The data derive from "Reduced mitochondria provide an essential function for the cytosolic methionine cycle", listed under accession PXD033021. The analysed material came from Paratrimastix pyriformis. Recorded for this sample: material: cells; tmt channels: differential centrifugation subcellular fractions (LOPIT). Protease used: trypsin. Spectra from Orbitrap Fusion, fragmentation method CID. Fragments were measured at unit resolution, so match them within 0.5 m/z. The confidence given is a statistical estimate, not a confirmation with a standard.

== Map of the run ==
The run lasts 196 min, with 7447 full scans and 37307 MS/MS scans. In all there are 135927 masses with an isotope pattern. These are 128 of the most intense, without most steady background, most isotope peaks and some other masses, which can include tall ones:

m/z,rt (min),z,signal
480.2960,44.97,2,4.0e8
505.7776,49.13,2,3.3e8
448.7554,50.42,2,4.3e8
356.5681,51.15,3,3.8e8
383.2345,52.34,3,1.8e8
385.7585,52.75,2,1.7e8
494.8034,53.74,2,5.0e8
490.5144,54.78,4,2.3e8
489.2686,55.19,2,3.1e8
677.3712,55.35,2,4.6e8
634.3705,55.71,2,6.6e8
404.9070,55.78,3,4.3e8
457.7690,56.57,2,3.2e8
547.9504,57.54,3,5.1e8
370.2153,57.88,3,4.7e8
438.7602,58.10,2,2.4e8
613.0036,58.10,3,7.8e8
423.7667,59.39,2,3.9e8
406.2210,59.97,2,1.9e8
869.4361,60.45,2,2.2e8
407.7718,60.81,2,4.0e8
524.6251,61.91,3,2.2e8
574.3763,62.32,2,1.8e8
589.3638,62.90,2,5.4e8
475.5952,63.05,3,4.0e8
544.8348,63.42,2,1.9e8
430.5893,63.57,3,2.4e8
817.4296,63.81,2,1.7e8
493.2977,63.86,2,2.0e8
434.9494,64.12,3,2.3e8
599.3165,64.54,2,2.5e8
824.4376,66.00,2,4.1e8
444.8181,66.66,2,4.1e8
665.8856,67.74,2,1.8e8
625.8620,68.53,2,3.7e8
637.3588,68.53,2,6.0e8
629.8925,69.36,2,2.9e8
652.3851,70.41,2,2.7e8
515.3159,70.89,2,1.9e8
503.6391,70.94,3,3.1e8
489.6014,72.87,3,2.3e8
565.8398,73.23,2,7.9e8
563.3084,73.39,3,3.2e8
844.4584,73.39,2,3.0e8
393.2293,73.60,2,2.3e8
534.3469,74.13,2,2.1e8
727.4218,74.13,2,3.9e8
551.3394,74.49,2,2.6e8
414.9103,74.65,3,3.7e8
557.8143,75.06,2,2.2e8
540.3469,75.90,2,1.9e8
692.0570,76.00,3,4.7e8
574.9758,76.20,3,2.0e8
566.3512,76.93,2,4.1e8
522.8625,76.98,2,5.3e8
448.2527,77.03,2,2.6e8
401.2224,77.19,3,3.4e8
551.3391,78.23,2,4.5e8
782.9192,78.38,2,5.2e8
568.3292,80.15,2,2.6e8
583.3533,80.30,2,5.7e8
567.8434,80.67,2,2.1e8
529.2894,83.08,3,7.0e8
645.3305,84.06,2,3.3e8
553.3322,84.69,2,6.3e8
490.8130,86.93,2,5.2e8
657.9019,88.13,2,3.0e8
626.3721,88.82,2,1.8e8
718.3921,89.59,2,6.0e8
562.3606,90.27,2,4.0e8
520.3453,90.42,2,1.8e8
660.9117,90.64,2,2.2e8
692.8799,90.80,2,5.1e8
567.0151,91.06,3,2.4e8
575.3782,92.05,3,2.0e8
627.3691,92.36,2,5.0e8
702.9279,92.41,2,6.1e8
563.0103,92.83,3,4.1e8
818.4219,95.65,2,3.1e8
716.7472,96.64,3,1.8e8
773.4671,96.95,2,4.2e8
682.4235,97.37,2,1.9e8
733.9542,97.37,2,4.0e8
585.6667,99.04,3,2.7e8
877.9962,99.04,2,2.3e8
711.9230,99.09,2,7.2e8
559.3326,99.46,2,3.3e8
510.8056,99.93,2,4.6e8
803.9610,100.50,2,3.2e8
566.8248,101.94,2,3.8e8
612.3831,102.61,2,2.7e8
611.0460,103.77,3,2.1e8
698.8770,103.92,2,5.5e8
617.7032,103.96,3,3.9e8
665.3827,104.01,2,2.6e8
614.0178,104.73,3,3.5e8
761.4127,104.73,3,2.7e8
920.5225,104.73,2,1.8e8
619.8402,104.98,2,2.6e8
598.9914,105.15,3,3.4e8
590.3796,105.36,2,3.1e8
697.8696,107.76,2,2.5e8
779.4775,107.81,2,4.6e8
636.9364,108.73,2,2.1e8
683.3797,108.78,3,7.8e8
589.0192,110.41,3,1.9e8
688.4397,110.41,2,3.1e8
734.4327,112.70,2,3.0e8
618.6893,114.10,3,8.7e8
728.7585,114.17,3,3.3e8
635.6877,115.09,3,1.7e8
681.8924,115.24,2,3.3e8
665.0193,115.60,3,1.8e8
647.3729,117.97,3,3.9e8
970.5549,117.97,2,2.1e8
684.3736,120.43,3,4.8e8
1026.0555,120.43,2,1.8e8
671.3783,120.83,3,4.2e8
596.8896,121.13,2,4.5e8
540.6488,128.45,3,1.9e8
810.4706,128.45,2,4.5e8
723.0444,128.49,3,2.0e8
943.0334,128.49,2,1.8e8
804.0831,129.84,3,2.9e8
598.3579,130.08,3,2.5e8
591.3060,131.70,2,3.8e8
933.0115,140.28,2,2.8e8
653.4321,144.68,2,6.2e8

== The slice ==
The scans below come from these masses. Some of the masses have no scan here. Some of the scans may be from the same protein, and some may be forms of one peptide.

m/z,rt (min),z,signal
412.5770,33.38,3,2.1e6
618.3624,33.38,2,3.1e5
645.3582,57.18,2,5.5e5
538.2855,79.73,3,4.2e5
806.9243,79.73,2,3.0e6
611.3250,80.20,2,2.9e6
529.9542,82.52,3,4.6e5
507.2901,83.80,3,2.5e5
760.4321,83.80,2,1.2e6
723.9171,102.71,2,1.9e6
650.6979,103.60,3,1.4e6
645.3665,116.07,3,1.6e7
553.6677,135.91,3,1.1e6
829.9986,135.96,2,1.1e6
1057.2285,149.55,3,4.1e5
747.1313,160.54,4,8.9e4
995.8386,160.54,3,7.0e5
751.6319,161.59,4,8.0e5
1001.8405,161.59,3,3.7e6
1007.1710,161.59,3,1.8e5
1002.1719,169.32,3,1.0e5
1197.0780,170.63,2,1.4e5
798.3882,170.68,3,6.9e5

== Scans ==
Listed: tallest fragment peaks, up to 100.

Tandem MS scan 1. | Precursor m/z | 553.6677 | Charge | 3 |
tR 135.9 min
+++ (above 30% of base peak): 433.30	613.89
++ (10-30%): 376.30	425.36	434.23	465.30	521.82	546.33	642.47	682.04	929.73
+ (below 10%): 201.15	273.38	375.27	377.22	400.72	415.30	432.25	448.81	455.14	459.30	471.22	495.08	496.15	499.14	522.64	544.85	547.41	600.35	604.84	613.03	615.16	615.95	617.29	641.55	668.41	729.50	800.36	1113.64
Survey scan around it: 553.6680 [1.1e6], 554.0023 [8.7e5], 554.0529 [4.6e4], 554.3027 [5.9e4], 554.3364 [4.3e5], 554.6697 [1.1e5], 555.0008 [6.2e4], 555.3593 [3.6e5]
Matched peaks: 376.30 y1, 433.30 y2, 546.33 y3, 617.29 y4, 729.50 b4, 400.72 b5++, 929.73 b6, 465.30 b6++, 1113.64 b8, 613.89 b9++, 642.47 b10++, 377.22 y1 isotope, 434.23 y2 isotope, 547.41 y3 isotope
Peptide matches:
#1 (tmt)-AWLEAELALGK(tmt) (confidence 0.99)

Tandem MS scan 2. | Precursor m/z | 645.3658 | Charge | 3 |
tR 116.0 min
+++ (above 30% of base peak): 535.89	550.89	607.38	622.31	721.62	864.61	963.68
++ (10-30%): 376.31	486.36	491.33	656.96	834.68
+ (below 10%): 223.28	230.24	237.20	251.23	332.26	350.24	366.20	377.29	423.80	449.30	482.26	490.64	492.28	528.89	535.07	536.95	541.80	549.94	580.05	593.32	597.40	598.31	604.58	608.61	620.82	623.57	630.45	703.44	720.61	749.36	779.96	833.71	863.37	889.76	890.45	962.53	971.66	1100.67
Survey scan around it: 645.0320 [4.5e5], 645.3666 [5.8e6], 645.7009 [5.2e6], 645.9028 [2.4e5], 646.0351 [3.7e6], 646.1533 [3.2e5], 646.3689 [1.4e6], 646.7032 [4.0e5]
Matched peaks: 376.31 y1, 491.33 y2, 622.31 y3, 721.62 y4, 834.68 y5, 971.66 y6, 486.36 y6++, 535.89 y7++, 593.32 y8++, 864.61 b6, 963.68 b7, 550.89 b8++, 607.38 b9++, 656.96 b10++, 541.80 b8-H2O++, 598.31 b9-H2O++, 492.28 y2 isotope
Peptide matches:
#1 (tmt)-FGTITDVHIVMDK(tmt) (confidence 0.99)

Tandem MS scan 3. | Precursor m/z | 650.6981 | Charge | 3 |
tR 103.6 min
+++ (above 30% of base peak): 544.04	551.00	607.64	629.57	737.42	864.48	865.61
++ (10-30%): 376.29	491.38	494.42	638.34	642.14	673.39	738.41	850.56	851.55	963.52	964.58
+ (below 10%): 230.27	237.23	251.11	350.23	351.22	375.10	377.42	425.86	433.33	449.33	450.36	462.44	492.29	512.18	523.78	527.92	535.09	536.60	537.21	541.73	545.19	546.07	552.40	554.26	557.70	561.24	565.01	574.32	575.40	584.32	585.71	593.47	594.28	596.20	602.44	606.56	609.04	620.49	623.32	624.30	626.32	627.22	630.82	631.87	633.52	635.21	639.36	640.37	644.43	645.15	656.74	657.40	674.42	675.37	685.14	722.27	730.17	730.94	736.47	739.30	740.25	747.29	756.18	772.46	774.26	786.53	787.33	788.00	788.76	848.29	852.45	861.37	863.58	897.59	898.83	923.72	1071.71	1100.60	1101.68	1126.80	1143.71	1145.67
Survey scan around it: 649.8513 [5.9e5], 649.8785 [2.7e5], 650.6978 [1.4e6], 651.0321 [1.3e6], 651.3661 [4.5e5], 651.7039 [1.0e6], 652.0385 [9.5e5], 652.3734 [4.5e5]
Compared with scan 2, the neutral mass is about 16.00 Da heavier. Shared peaks include that scan's b6, b7, b8++, b9++, y1 and y2. Moved by the same mass, divided by the ion's charge: scan 2's y3 to 638.34, y4 to 737.42, y5 to 850.56, y6++ to 494.42, y7++ to 544.04.
Matched peaks: 376.29 y1, 491.38 y2, 638.34 y3, 737.42 y4, 850.56 y5, 494.42 y6++, 544.04 y7++, 864.48 b6, 963.52 b7, 1100.60 b8, 551.00 b8++, 607.64 b9++, 377.42 y1 isotope, 492.29 y2 isotope, 639.36 y3 isotope, 738.41 y4 isotope, 851.55 y5 isotope, 865.61 b6 isotope, 964.58 b7 isotope
Peptide matches:
#1 (tmt)-FGTITDVHIVM(ox)DK(tmt) (confidence 0.99)

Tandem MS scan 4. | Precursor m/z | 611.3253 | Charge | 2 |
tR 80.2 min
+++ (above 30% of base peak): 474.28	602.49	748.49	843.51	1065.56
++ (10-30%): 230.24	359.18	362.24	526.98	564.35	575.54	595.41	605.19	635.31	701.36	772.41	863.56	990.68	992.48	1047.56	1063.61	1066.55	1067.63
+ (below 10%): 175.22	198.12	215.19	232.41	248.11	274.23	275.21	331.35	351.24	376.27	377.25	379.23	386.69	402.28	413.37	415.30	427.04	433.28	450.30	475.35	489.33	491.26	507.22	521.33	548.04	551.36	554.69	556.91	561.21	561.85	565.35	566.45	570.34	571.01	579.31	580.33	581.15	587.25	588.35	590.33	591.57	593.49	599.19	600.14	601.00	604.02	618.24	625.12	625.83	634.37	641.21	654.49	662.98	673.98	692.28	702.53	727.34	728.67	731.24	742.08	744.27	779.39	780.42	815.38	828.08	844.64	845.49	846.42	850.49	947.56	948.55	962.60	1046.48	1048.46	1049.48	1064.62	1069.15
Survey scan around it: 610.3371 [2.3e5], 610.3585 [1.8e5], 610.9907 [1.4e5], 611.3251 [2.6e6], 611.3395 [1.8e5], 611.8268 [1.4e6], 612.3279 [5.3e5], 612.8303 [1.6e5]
Matched peaks: 175.22 y1, 379.23 y3, 450.30 y4, 521.33 y5, 635.31 y6, 748.49 y7, 863.56 y8, 359.18 b1, 474.28 b2, 587.25 b3, 701.36 b4, 772.41 b5, 843.51 b6, 990.68 b7, 1047.56 b8, 215.19 y2-NH3, 362.24 y3-NH3, 433.28 y4-NH3, 846.42 y8-NH3, 331.35 a1, 602.49 precursor-H2O++, 475.35 b2 isotope, 588.35 b3 isotope, 702.53 b4 isotope, 844.64 b6 isotope, 1048.46 b8 isotope
Peptide matches:
#1 (tmt)-EDLNAAFGR (confidence 0.99)

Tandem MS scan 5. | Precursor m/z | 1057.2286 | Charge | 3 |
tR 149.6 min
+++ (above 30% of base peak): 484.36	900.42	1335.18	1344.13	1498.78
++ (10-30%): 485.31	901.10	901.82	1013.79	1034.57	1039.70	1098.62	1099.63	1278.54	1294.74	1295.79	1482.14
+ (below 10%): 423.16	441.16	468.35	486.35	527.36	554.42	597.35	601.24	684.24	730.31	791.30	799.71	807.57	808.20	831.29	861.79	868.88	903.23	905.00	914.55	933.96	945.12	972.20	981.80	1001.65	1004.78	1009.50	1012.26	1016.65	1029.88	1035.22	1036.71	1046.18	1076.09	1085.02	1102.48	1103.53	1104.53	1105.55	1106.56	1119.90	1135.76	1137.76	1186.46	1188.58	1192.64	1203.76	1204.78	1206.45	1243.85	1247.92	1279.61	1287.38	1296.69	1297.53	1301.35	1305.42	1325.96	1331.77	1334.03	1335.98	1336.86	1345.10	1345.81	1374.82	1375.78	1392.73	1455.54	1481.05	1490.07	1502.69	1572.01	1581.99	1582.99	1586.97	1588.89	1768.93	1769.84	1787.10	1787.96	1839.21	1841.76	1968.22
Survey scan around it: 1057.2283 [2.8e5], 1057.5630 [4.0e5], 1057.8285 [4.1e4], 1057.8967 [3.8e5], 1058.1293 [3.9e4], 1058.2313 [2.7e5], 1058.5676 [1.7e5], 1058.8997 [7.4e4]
Matched peaks: 484.36 y4, 597.35 y5, 914.55 y8, 1001.65 y9, 1203.76 y11, 1331.77 y12, 1588.89 y15, 1036.71 y20++, 1135.76 y22++, 730.31 b4, 900.42 b6, 1098.62 b8, 1294.74 b10, 1581.99 b13, 1034.57 b18++, 1243.85 b22++, 1287.38 b23++, 1344.13 b24++, 1498.78 b27++, 1278.54 b23-H2O++ or b23-NH3++, 485.31 y4 isotope, 1099.63 b8 isotope, 1204.78 y11 isotope, 1295.79 b10 isotope, 1582.99 b13 isotope
Peptide matches:
#1 (tmt)-LEEEGIPTPVSVTSGLQTTSDDSLPLVR (confidence 0.99)

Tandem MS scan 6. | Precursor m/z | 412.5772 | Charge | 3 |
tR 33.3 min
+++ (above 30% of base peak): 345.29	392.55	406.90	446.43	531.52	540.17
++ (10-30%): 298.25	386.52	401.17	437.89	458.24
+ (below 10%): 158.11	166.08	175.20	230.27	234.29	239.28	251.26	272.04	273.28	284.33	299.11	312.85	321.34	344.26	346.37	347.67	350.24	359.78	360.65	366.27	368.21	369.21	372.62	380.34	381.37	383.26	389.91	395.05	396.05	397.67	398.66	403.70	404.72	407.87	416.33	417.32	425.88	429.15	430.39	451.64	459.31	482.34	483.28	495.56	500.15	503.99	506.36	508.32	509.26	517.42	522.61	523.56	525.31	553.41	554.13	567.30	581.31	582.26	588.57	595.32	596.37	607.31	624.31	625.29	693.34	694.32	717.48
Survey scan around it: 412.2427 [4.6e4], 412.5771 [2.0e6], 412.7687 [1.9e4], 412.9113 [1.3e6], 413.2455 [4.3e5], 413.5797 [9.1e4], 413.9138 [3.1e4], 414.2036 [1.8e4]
Matched peaks: 175.20 y1, 386.52 y3, 321.34 y5++, 389.91 y6++, 446.43 y7++, 345.29 b1, 458.24 b2, 595.32 b3, 425.88 b5++, 284.33 b5+++, 531.52 b7++, 298.25 b3++ or y7+++, 406.90 precursor-H2O+++, 459.31 b2 isotope, 596.37 b3 isotope
Peptide matches:
#1 (tmt)-DIHVRPNR (confidence 0.99)

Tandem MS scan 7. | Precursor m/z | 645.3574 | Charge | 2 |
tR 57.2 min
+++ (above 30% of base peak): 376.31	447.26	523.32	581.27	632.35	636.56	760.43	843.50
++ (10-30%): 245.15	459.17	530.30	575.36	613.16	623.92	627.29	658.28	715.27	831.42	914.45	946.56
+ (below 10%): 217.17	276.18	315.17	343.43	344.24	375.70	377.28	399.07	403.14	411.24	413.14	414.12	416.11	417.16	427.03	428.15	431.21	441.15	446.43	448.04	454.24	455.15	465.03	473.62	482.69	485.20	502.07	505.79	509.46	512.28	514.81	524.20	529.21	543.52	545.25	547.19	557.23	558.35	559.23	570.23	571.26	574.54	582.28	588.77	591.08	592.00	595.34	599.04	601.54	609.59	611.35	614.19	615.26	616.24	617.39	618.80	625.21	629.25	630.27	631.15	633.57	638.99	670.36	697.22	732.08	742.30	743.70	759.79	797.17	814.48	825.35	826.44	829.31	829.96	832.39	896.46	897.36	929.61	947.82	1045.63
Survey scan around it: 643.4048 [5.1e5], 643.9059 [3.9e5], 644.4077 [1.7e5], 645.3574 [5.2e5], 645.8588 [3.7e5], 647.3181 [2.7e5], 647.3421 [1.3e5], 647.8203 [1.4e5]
Matched peaks: 376.31 y1, 447.26 y2, 575.36 y3, 632.35 y4, 760.43 y5, 831.42 y6, 946.56 y7, 1045.63 y8, 523.32 y8++, 245.15 b2, 344.24 b3, 459.17 b4, 530.30 b5, 658.28 b6, 715.27 b7, 843.50 b8, 914.45 b9, 558.35 y3-NH3, 814.48 y6-NH3, 441.15 b4-H2O, 512.28 b5-H2O, 825.35 b8-H2O, 826.44 b8-NH3, 896.46 b9-H2O, 897.36 b9-NH3, 217.17 a2, 431.21 a4, 636.56 precursor-H2O++, 377.28 y1 isotope, 832.39 y6 isotope
Peptide matches:
#1 LMVDAQGQAK(tmt) (confidence 0.99)

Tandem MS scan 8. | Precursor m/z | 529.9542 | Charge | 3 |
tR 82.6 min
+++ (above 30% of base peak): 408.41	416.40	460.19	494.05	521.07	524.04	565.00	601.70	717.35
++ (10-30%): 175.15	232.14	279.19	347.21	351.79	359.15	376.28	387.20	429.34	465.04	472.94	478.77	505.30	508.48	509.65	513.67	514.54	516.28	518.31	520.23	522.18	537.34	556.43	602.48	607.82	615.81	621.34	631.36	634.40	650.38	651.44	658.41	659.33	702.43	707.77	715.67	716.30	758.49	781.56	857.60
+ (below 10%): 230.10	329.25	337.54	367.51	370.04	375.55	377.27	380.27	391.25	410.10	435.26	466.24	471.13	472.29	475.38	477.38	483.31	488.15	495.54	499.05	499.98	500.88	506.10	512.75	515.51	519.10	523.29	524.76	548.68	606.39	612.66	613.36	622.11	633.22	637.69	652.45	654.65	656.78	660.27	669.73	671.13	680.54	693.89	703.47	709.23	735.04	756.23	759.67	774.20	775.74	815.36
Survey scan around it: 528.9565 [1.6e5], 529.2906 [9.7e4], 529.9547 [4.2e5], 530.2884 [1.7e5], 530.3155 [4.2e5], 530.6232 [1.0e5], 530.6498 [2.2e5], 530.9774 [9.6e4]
Matched peaks: 175.15 y1, 232.14 y2, 347.21 y3, 460.19 y4, 659.33 y7, 387.20 y8++, 615.81 y13++, 429.34 b2, 631.36 b4, 702.43 b5, 815.36 b6, 408.41 b6++, 494.05 b8++, 565.00 b10++, 621.34 b11++, 329.25 y3-H2O, 483.31 b3-NH3, 613.36 b4-H2O, 524.04 precursor-H2O+++, 660.27 y7 isotope, 703.47 b5 isotope
Peptide matches:
#1 (tmt)-QAAMALNGAAIDGR (confidence 0.99)

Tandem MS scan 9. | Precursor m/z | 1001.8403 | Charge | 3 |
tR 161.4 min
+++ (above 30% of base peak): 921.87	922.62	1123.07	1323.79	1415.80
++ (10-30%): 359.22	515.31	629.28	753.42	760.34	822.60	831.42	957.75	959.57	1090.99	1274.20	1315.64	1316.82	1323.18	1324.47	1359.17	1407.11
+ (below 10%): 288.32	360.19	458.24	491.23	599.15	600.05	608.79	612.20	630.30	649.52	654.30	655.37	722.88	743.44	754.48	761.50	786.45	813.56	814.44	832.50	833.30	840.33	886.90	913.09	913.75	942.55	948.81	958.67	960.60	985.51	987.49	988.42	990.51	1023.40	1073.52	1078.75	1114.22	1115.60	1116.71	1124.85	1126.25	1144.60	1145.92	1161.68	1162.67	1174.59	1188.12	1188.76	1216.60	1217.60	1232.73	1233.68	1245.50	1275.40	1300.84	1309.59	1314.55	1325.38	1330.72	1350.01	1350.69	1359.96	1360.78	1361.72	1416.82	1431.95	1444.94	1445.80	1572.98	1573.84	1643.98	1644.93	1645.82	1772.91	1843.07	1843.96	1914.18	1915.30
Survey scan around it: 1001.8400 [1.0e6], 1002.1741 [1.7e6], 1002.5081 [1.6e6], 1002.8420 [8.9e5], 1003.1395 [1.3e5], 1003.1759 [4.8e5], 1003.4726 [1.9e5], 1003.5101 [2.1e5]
Matched peaks: 288.32 y2, 359.22 y3, 458.24 y4, 515.31 y5, 629.28 y6, 760.34 y7, 831.42 y8, 959.57 y9, 1161.68 y11, 1232.73 y12, 1126.25 y21++, 491.23 b3, 654.30 b4, 753.42 b5, 840.33 b6, 987.49 b7, 1115.60 b8, 1216.60 b9, 1315.64 b10, 822.60 b13++, 921.87 b15++, 957.75 b16++, 1188.12 b20++, 1245.50 b21++, 1323.18 b23++, 814.44 y8-NH3, 1314.55 b23-H2O++ or b23-NH3++, 360.19 y3 isotope, 630.30 y6 isotope, 754.48 b5 isotope, 761.50 y7 isotope, 832.50 y8 isotope, 960.60 y9 isotope, 988.42 b7 isotope, 1116.71 b8 isotope, 1162.67 y11 isotope, 1217.60 b9 isotope, 1233.68 y12 isotope, 1316.82 b10 isotope
Peptide matches:
#1 (tmt)-GFGYVSFQTVEQAQAAMQAMNGVAIR (confidence 0.99)

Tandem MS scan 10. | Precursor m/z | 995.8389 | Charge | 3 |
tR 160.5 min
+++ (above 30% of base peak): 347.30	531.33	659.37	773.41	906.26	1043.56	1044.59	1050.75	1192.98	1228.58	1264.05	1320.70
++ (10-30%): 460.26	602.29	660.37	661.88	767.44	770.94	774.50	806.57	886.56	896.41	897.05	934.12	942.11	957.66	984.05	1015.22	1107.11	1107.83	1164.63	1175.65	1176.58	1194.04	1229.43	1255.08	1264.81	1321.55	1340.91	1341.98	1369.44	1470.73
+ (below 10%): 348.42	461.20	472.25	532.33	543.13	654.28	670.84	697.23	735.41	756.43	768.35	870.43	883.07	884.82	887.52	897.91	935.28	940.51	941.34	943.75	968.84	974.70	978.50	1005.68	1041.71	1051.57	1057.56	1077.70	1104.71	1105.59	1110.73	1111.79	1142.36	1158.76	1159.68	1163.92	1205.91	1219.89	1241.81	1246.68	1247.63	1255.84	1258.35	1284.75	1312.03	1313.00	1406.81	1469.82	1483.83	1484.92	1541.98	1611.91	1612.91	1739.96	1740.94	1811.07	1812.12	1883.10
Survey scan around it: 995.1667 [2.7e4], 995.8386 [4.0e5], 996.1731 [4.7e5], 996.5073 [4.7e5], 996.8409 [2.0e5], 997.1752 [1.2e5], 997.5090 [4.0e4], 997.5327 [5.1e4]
Compared with scan 8, this peptide measures about 1397.65 Da heavier. Shared peaks include scan 8's y3, y4 and y7. Moved by the same mass, divided by the ion's charge: scan 8's b6++ to 1107.11 (b19++ here), b8++ to 1192.98 (b21++ here), b10++ to 1264.05 (b23++ here).
Matched peaks: 347.30 y3, 460.26 y4, 531.33 y5, 602.29 y6, 659.37 y7, 773.41 y8, 886.56 y9, 957.66 y10, 1104.71 y11, 1175.65 y12, 1246.68 y13, 654.28 b4, 767.44 b5, 896.41 b6, 1043.56 b7, 1241.81 b9, 1340.91 b10, 1469.82 b11, 770.94 b12++, 1611.91 b13, 806.57 b13++, 1739.96 b14, 870.43 b14++, 1811.07 b15, 906.26 b15++, 1015.22 b17++, 1050.75 b18++, 1107.11 b19++, 1192.98 b21++, 1228.58 b22++, 1264.05 b23++, 756.43 y8-NH3, 940.51 y10-NH3, 897.05 b15-H2O++, 1041.71 b18-H2O++, 461.20 y4 isotope, 532.33 y5 isotope, 660.37 y7 isotope, 768.35 b5 isotope, 774.50 y8 isotope, 887.52 y9 isotope, 1044.59 b7 isotope, 1176.58 y12 isotope, 1612.91 b13 isotope, 1740.94 b14 isotope, 1812.12 b15 isotope
Peptide matches:
#1 (tmt)-GFGYIEFPTVEAAQAAM(ox)ALNGAAIDGR (confidence 0.99)

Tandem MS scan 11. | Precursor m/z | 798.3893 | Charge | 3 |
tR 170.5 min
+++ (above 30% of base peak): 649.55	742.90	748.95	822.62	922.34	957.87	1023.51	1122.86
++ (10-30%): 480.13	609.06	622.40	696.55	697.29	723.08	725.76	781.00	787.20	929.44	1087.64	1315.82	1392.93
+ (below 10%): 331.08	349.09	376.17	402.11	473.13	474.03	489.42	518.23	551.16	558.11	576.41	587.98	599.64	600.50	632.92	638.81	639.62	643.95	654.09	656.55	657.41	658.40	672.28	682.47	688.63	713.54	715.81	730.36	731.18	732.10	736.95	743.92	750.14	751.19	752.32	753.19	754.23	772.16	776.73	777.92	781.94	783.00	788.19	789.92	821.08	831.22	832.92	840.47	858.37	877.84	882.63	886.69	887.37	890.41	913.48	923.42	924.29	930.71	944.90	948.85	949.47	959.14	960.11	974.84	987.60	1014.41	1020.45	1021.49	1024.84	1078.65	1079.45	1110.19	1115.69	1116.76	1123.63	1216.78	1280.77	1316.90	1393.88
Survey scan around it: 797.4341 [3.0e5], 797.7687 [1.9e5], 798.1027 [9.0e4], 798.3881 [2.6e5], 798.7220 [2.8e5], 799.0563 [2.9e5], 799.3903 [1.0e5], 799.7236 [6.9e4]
Against scan 9, the neutral mass is about 610.35 Da lighter. The peaks in common include scan 9's b6, b7, b8, b9, b10, b13++, b15++ and b16++. Moved by the same mass: that scan's y9 to 349.09 (y3 here), y11 to 551.16 (y5 here), y12 to 622.40 (y6 here).
Matched peaks: 349.09 y3, 480.13 y4, 551.16 y5, 622.40 y6, 949.47 y9, 840.47 b6, 987.60 b7, 1115.69 b8, 1216.78 b9, 609.06 b9++, 1315.82 b10, 658.40 b10++, 723.08 b11++, 787.20 b12++, 822.62 b13++, 886.69 b14++, 922.34 b15++, 957.87 b16++, 1122.86 b19++, 649.55 b10-H2O++, 1116.76 b8 isotope, 1316.90 b10 isotope
Peptide matches:
#1 (tmt)-GFGYVSFQTVEQAQAAMQAM (confidence 0.90)

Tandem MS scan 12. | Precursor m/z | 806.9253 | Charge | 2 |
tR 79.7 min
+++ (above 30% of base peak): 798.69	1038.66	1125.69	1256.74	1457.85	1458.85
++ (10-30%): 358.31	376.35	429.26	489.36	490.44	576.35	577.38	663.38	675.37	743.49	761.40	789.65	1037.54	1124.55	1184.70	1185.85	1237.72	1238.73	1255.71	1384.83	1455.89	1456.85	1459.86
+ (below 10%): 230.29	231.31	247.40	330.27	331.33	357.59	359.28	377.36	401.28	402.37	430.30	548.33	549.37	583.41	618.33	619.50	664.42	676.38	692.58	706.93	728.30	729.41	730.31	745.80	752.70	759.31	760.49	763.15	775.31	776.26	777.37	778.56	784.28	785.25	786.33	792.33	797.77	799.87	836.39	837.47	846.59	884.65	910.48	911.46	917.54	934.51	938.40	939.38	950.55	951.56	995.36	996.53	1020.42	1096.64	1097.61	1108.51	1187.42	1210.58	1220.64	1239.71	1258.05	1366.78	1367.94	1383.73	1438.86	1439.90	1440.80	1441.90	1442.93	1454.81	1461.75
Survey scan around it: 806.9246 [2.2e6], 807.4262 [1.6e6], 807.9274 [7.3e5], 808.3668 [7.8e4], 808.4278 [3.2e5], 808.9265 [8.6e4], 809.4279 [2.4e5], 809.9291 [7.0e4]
Matched peaks: 376.35 y1, 489.36 y2, 618.33 y3, 675.37 y4, 950.55 y6, 1037.54 y7, 1184.70 y8, 1255.71 y9, 358.31 b1, 429.26 b2, 576.35 b3, 663.38 b4, 938.40 b6, 995.36 b7, 1124.55 b8, 1237.72 b9, 1238.73 y9-NH3, 761.40 b5-NH3, 1220.64 b9-NH3, 330.27 a1, 401.28 a2, 548.33 a3, 910.48 a6, 1096.64 a8, 377.36 y1 isotope, 430.30 b2 isotope, 577.38 b3 isotope, 664.42 b4 isotope, 1239.71 y9-NH3 isotope
Peptide matches:
#1 (tmt)-QAFSN(deam)C(cam)GEIK(tmt) (confidence 0.85)
#2 another sequence or form (confidence 0.15)

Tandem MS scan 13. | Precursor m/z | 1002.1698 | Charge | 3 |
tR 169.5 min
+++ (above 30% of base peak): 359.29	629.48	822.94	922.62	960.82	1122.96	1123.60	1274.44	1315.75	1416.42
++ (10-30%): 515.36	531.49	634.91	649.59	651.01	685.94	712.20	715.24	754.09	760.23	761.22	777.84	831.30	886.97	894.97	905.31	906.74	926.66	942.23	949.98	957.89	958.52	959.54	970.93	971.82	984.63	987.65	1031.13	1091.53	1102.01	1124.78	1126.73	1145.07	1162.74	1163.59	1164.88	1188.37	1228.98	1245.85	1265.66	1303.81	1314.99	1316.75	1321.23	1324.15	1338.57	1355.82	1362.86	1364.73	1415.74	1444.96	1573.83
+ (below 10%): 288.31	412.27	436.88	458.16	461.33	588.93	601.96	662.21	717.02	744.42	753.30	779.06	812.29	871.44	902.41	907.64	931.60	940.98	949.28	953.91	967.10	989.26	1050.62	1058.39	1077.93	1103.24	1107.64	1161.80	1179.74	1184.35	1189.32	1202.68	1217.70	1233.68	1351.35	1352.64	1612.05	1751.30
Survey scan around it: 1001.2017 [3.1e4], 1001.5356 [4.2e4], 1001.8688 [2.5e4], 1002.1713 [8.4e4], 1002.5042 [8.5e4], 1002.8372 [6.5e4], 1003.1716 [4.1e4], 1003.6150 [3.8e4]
Compared with scan 9, this peptide measures about 0.99 Da heavier. The peaks in common include scan 9's y2, y3, y4, y5, y6, y9, y11 and y21++.
Matched peaks: 288.31 y2, 359.29 y3, 458.16 y4, 515.36 y5, 629.48 y6, 959.54 y9, 1161.80 y11, 894.97 y17++, 1126.73 y21++, 753.30 b5, 987.65 b7, 1315.75 b10, 1444.96 b11, 1573.83 b12, 822.94 b13++, 886.97 b14++, 922.62 b15++, 1122.96 b19++, 1245.85 b21++, 1274.44 b22++, 1415.74 b25++, 949.28 b16-H2O++, 1179.74 b20-H2O++, 1316.75 b10 isotope
Peptide matches:
#1 (tmt)-GFGYVSFQTVEQ(deam)AQAAMQAMNGVAIR (confidence 0.55)
#2 (tmt)-GFGYVSFQ(deam)TVEQAQAAMQAMNGVAIR (confidence 0.30)
#3 another sequence or form (confidence 0.15)
The peaks do not settle the modification site.

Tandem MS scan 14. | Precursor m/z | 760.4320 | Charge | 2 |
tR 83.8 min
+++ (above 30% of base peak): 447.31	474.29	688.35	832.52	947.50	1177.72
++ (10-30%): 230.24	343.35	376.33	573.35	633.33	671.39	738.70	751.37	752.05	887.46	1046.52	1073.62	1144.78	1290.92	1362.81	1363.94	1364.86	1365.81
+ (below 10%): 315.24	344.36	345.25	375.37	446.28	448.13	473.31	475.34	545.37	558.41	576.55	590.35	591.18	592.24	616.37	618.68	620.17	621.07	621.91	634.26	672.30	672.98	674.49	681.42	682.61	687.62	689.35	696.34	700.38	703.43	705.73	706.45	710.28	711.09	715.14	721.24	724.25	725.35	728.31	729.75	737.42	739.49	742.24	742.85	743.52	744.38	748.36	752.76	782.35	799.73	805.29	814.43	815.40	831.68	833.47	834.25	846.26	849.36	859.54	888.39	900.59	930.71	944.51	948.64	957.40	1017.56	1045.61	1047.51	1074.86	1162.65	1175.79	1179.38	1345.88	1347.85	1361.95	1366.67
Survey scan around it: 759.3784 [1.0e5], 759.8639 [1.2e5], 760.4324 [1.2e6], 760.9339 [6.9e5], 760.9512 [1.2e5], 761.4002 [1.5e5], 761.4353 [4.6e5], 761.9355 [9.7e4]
Relative to scan 7, this peptide measures about 230.15 Da heavier. The peaks in common include that scan's y1 and y2. Shifted by that mass: that scan's b8 to 1073.62.
Matched peaks: 376.33 y1, 447.31 y2, 633.33 y4, 832.52 y6, 947.50 y7, 1046.52 y8, 1177.72 y9, 343.35 b1, 474.29 b2, 573.35 b3, 688.35 b4, 887.46 b6, 944.51 b7, 1073.62 b8, 558.41 y3-H2O, 616.37 y4-NH3, 744.38 y5-NH3, 814.43 y6-H2O, 815.40 y6-NH3, 671.39 b4-NH3, 315.24 a1, 446.28 a2, 545.37 a3, 751.37 precursor-H2O++, 448.13 y2 isotope, 475.34 b2 isotope, 634.26 y4 isotope, 672.30 b4-NH3 isotope, 689.35 b4 isotope, 833.47 y6 isotope, 888.39 b6 isotope, 948.64 y7 isotope, 1047.51 y8 isotope
Peptide matches:
#1 (tmt)-LMVDAQGQ(deam)AK(tmt) (confidence 0.99)

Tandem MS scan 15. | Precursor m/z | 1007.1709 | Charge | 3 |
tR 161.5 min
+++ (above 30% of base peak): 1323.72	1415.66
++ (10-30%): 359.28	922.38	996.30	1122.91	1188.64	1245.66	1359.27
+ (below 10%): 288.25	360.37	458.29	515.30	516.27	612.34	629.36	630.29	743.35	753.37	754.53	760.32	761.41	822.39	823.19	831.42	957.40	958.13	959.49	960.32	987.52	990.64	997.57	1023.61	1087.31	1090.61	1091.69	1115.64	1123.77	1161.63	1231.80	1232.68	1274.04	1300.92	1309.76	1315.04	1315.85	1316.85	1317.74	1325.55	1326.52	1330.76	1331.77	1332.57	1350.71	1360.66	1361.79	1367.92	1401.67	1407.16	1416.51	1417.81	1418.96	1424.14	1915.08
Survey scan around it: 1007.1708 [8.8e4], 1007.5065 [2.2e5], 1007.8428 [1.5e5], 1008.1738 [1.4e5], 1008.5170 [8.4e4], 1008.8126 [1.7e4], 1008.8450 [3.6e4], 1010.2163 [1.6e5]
Relative to scan 9, the neutral mass is about 15.99 Da heavier. Recurring here: scan 9's y2, y3, y4, y5, y6, y7, y8 and y9.
Matched peaks: 288.25 y2, 359.28 y3, 458.29 y4, 515.30 y5, 629.36 y6, 760.32 y7, 831.42 y8, 959.49 y9, 1090.61 y20++, 753.37 b5, 987.52 b7, 922.38 b15++, 957.40 b16++, 612.34 y6-NH3, 1188.64 a9, 360.37 y3 isotope, 516.27 y5 isotope, 630.29 y6 isotope, 754.53 b5 isotope, 761.41 y7 isotope, 960.32 y9 isotope
Peptide matches:
#1 (tmt)-GFGYVSFQTVEQAQAAM(ox)QAMNGVAIR (confidence 0.99)

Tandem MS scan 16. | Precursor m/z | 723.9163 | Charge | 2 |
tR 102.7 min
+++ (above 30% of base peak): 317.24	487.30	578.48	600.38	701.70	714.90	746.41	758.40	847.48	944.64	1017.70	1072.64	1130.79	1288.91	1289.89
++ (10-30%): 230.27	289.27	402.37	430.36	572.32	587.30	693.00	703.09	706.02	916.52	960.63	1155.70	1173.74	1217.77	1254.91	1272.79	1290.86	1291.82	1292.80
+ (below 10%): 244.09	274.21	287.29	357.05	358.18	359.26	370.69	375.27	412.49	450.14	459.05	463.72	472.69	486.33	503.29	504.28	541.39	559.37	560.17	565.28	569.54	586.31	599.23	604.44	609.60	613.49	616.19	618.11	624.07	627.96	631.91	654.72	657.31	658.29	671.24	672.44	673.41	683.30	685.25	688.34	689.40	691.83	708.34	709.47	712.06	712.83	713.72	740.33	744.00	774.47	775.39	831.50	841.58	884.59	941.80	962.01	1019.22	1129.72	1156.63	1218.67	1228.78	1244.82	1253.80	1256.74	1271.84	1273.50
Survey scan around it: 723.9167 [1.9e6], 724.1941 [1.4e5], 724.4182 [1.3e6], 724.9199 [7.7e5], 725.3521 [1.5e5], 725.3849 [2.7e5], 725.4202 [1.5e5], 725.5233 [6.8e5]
Matched peaks: 274.21 y2, 375.27 y3, 503.29 y4, 689.40 y5, 746.41 y6, 847.48 y7, 960.63 y8, 1017.70 y9, 1130.79 y10, 317.24 b1, 430.36 b2, 487.30 b3, 600.38 b4, 758.40 b6, 944.64 b7, 1072.64 b8, 1173.74 b9, 1272.79 b10, 486.33 y4-NH3, 672.44 y5-NH3, 1155.70 b9-H2O, 1254.91 b10-H2O, 289.27 a1, 402.37 a2, 1244.82 a10, 714.90 precursor-H2O++
Peptide matches:
#1 (tmt)-SLGLTGWQTVR (confidence 0.99)

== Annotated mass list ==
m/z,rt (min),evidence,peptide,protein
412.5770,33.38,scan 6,(tmt)-DIHVRPNR,ABC3 transporter permease C-terminal domain-containing protein (A0ABQ8UQ25)
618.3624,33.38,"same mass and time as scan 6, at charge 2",(tmt)-DIHVRPNR,ABC3 transporter permease C-terminal domain-containing protein (A0ABQ8UQ25)
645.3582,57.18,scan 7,LMVDAQGQAK(tmt),Nucleolin S homeolog (A0ABQ8UBH7)
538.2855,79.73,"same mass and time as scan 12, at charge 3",(tmt)-QAFSN(deam)C(cam)GEIK(tmt),Nucleolin S homeolog (A0ABQ8UBH7)
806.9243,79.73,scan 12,(tmt)-QAFSN(deam)C(cam)GEIK(tmt),Nucleolin S homeolog (A0ABQ8UBH7)
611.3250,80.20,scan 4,(tmt)-EDLNAAFGR,Nucleolin S homeolog (A0ABQ8UBH7)
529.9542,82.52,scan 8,(tmt)-QAAMALNGAAIDGR,Nucleolin S homeolog (A0ABQ8UBH7)
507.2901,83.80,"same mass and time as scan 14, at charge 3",(tmt)-LMVDAQGQ(deam)AK(tmt),Nucleolin S homeolog (A0ABQ8UBH7)
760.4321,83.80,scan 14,(tmt)-LMVDAQGQ(deam)AK(tmt),Nucleolin S homeolog (A0ABQ8UBH7)
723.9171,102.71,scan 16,(tmt)-SLGLTGWQTVR,ABC3 transporter permease C-terminal domain-containing protein (A0ABQ8UQ25)
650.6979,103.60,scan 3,(tmt)-FGTITDVHIVM(ox)DK(tmt),Nucleolin S homeolog (A0ABQ8UBH7)
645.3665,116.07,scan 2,(tmt)-FGTITDVHIVMDK(tmt),Nucleolin S homeolog (A0ABQ8UBH7)
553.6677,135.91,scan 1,(tmt)-AWLEAELALGK(tmt),ABC3 transporter permease C-terminal domain-containing protein (A0ABQ8UQ25)
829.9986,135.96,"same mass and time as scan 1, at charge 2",(tmt)-AWLEAELALGK(tmt),ABC3 transporter permease C-terminal domain-containing protein (A0ABQ8UQ25)
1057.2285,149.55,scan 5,(tmt)-LEEEGIPTPVSVTSGLQTTSDDSLPLVR,ABC3 transporter permease C-terminal domain-containing protein (A0ABQ8UQ25)
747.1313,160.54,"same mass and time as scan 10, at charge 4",(tmt)-GFGYIEFPTVEAAQAAM(ox)ALNGAAIDGR,Nucleolin S homeolog (A0ABQ8UBH7)
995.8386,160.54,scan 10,(tmt)-GFGYIEFPTVEAAQAAM(ox)ALNGAAIDGR,Nucleolin S homeolog (A0ABQ8UBH7)
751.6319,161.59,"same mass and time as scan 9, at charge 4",(tmt)-GFGYVSFQTVEQAQAAMQAMNGVAIR,Nucleolin S homeolog (A0ABQ8UBH7)
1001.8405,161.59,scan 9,(tmt)-GFGYVSFQTVEQAQAAMQAMNGVAIR,Nucleolin S homeolog (A0ABQ8UBH7)
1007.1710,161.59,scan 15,(tmt)-GFGYVSFQTVEQAQAAM(ox)QAMNGVAIR,Nucleolin S homeolog (A0ABQ8UBH7)
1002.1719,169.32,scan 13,(tmt)-GFGYVSFQTVEQ(deam)AQAAMQAMNGVAIR (site uncertain),Nucleolin S homeolog (A0ABQ8UBH7)
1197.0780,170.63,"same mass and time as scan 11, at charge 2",(tmt)-GFGYVSFQTVEQAQAAMQAM,Nucleolin S homeolog (A0ABQ8UBH7)
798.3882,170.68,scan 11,(tmt)-GFGYVSFQTVEQAQAAMQAM,Nucleolin S homeolog (A0ABQ8UBH7)

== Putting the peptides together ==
- Scans 1, 5, 6 and 16: 4 peptides of ABC3 transporter permease C-terminal domain-containing protein (PAPYR_3178, A0ABQ8UQ25). These scans cover residues 167-174, 661-671, 805-832 and 1032-1042 of its 1127 residues.
- Scans 2, 3, 4, 7, 8, 9, 10, 11, 12, 13, 14 and 15: 8 peptides of Nucleolin S homeolog (PAPYR_8034, A0ABQ8UBH7). These scans cover residues 376-385, 389-425, 470-491 and 498-523 of its 562 residues.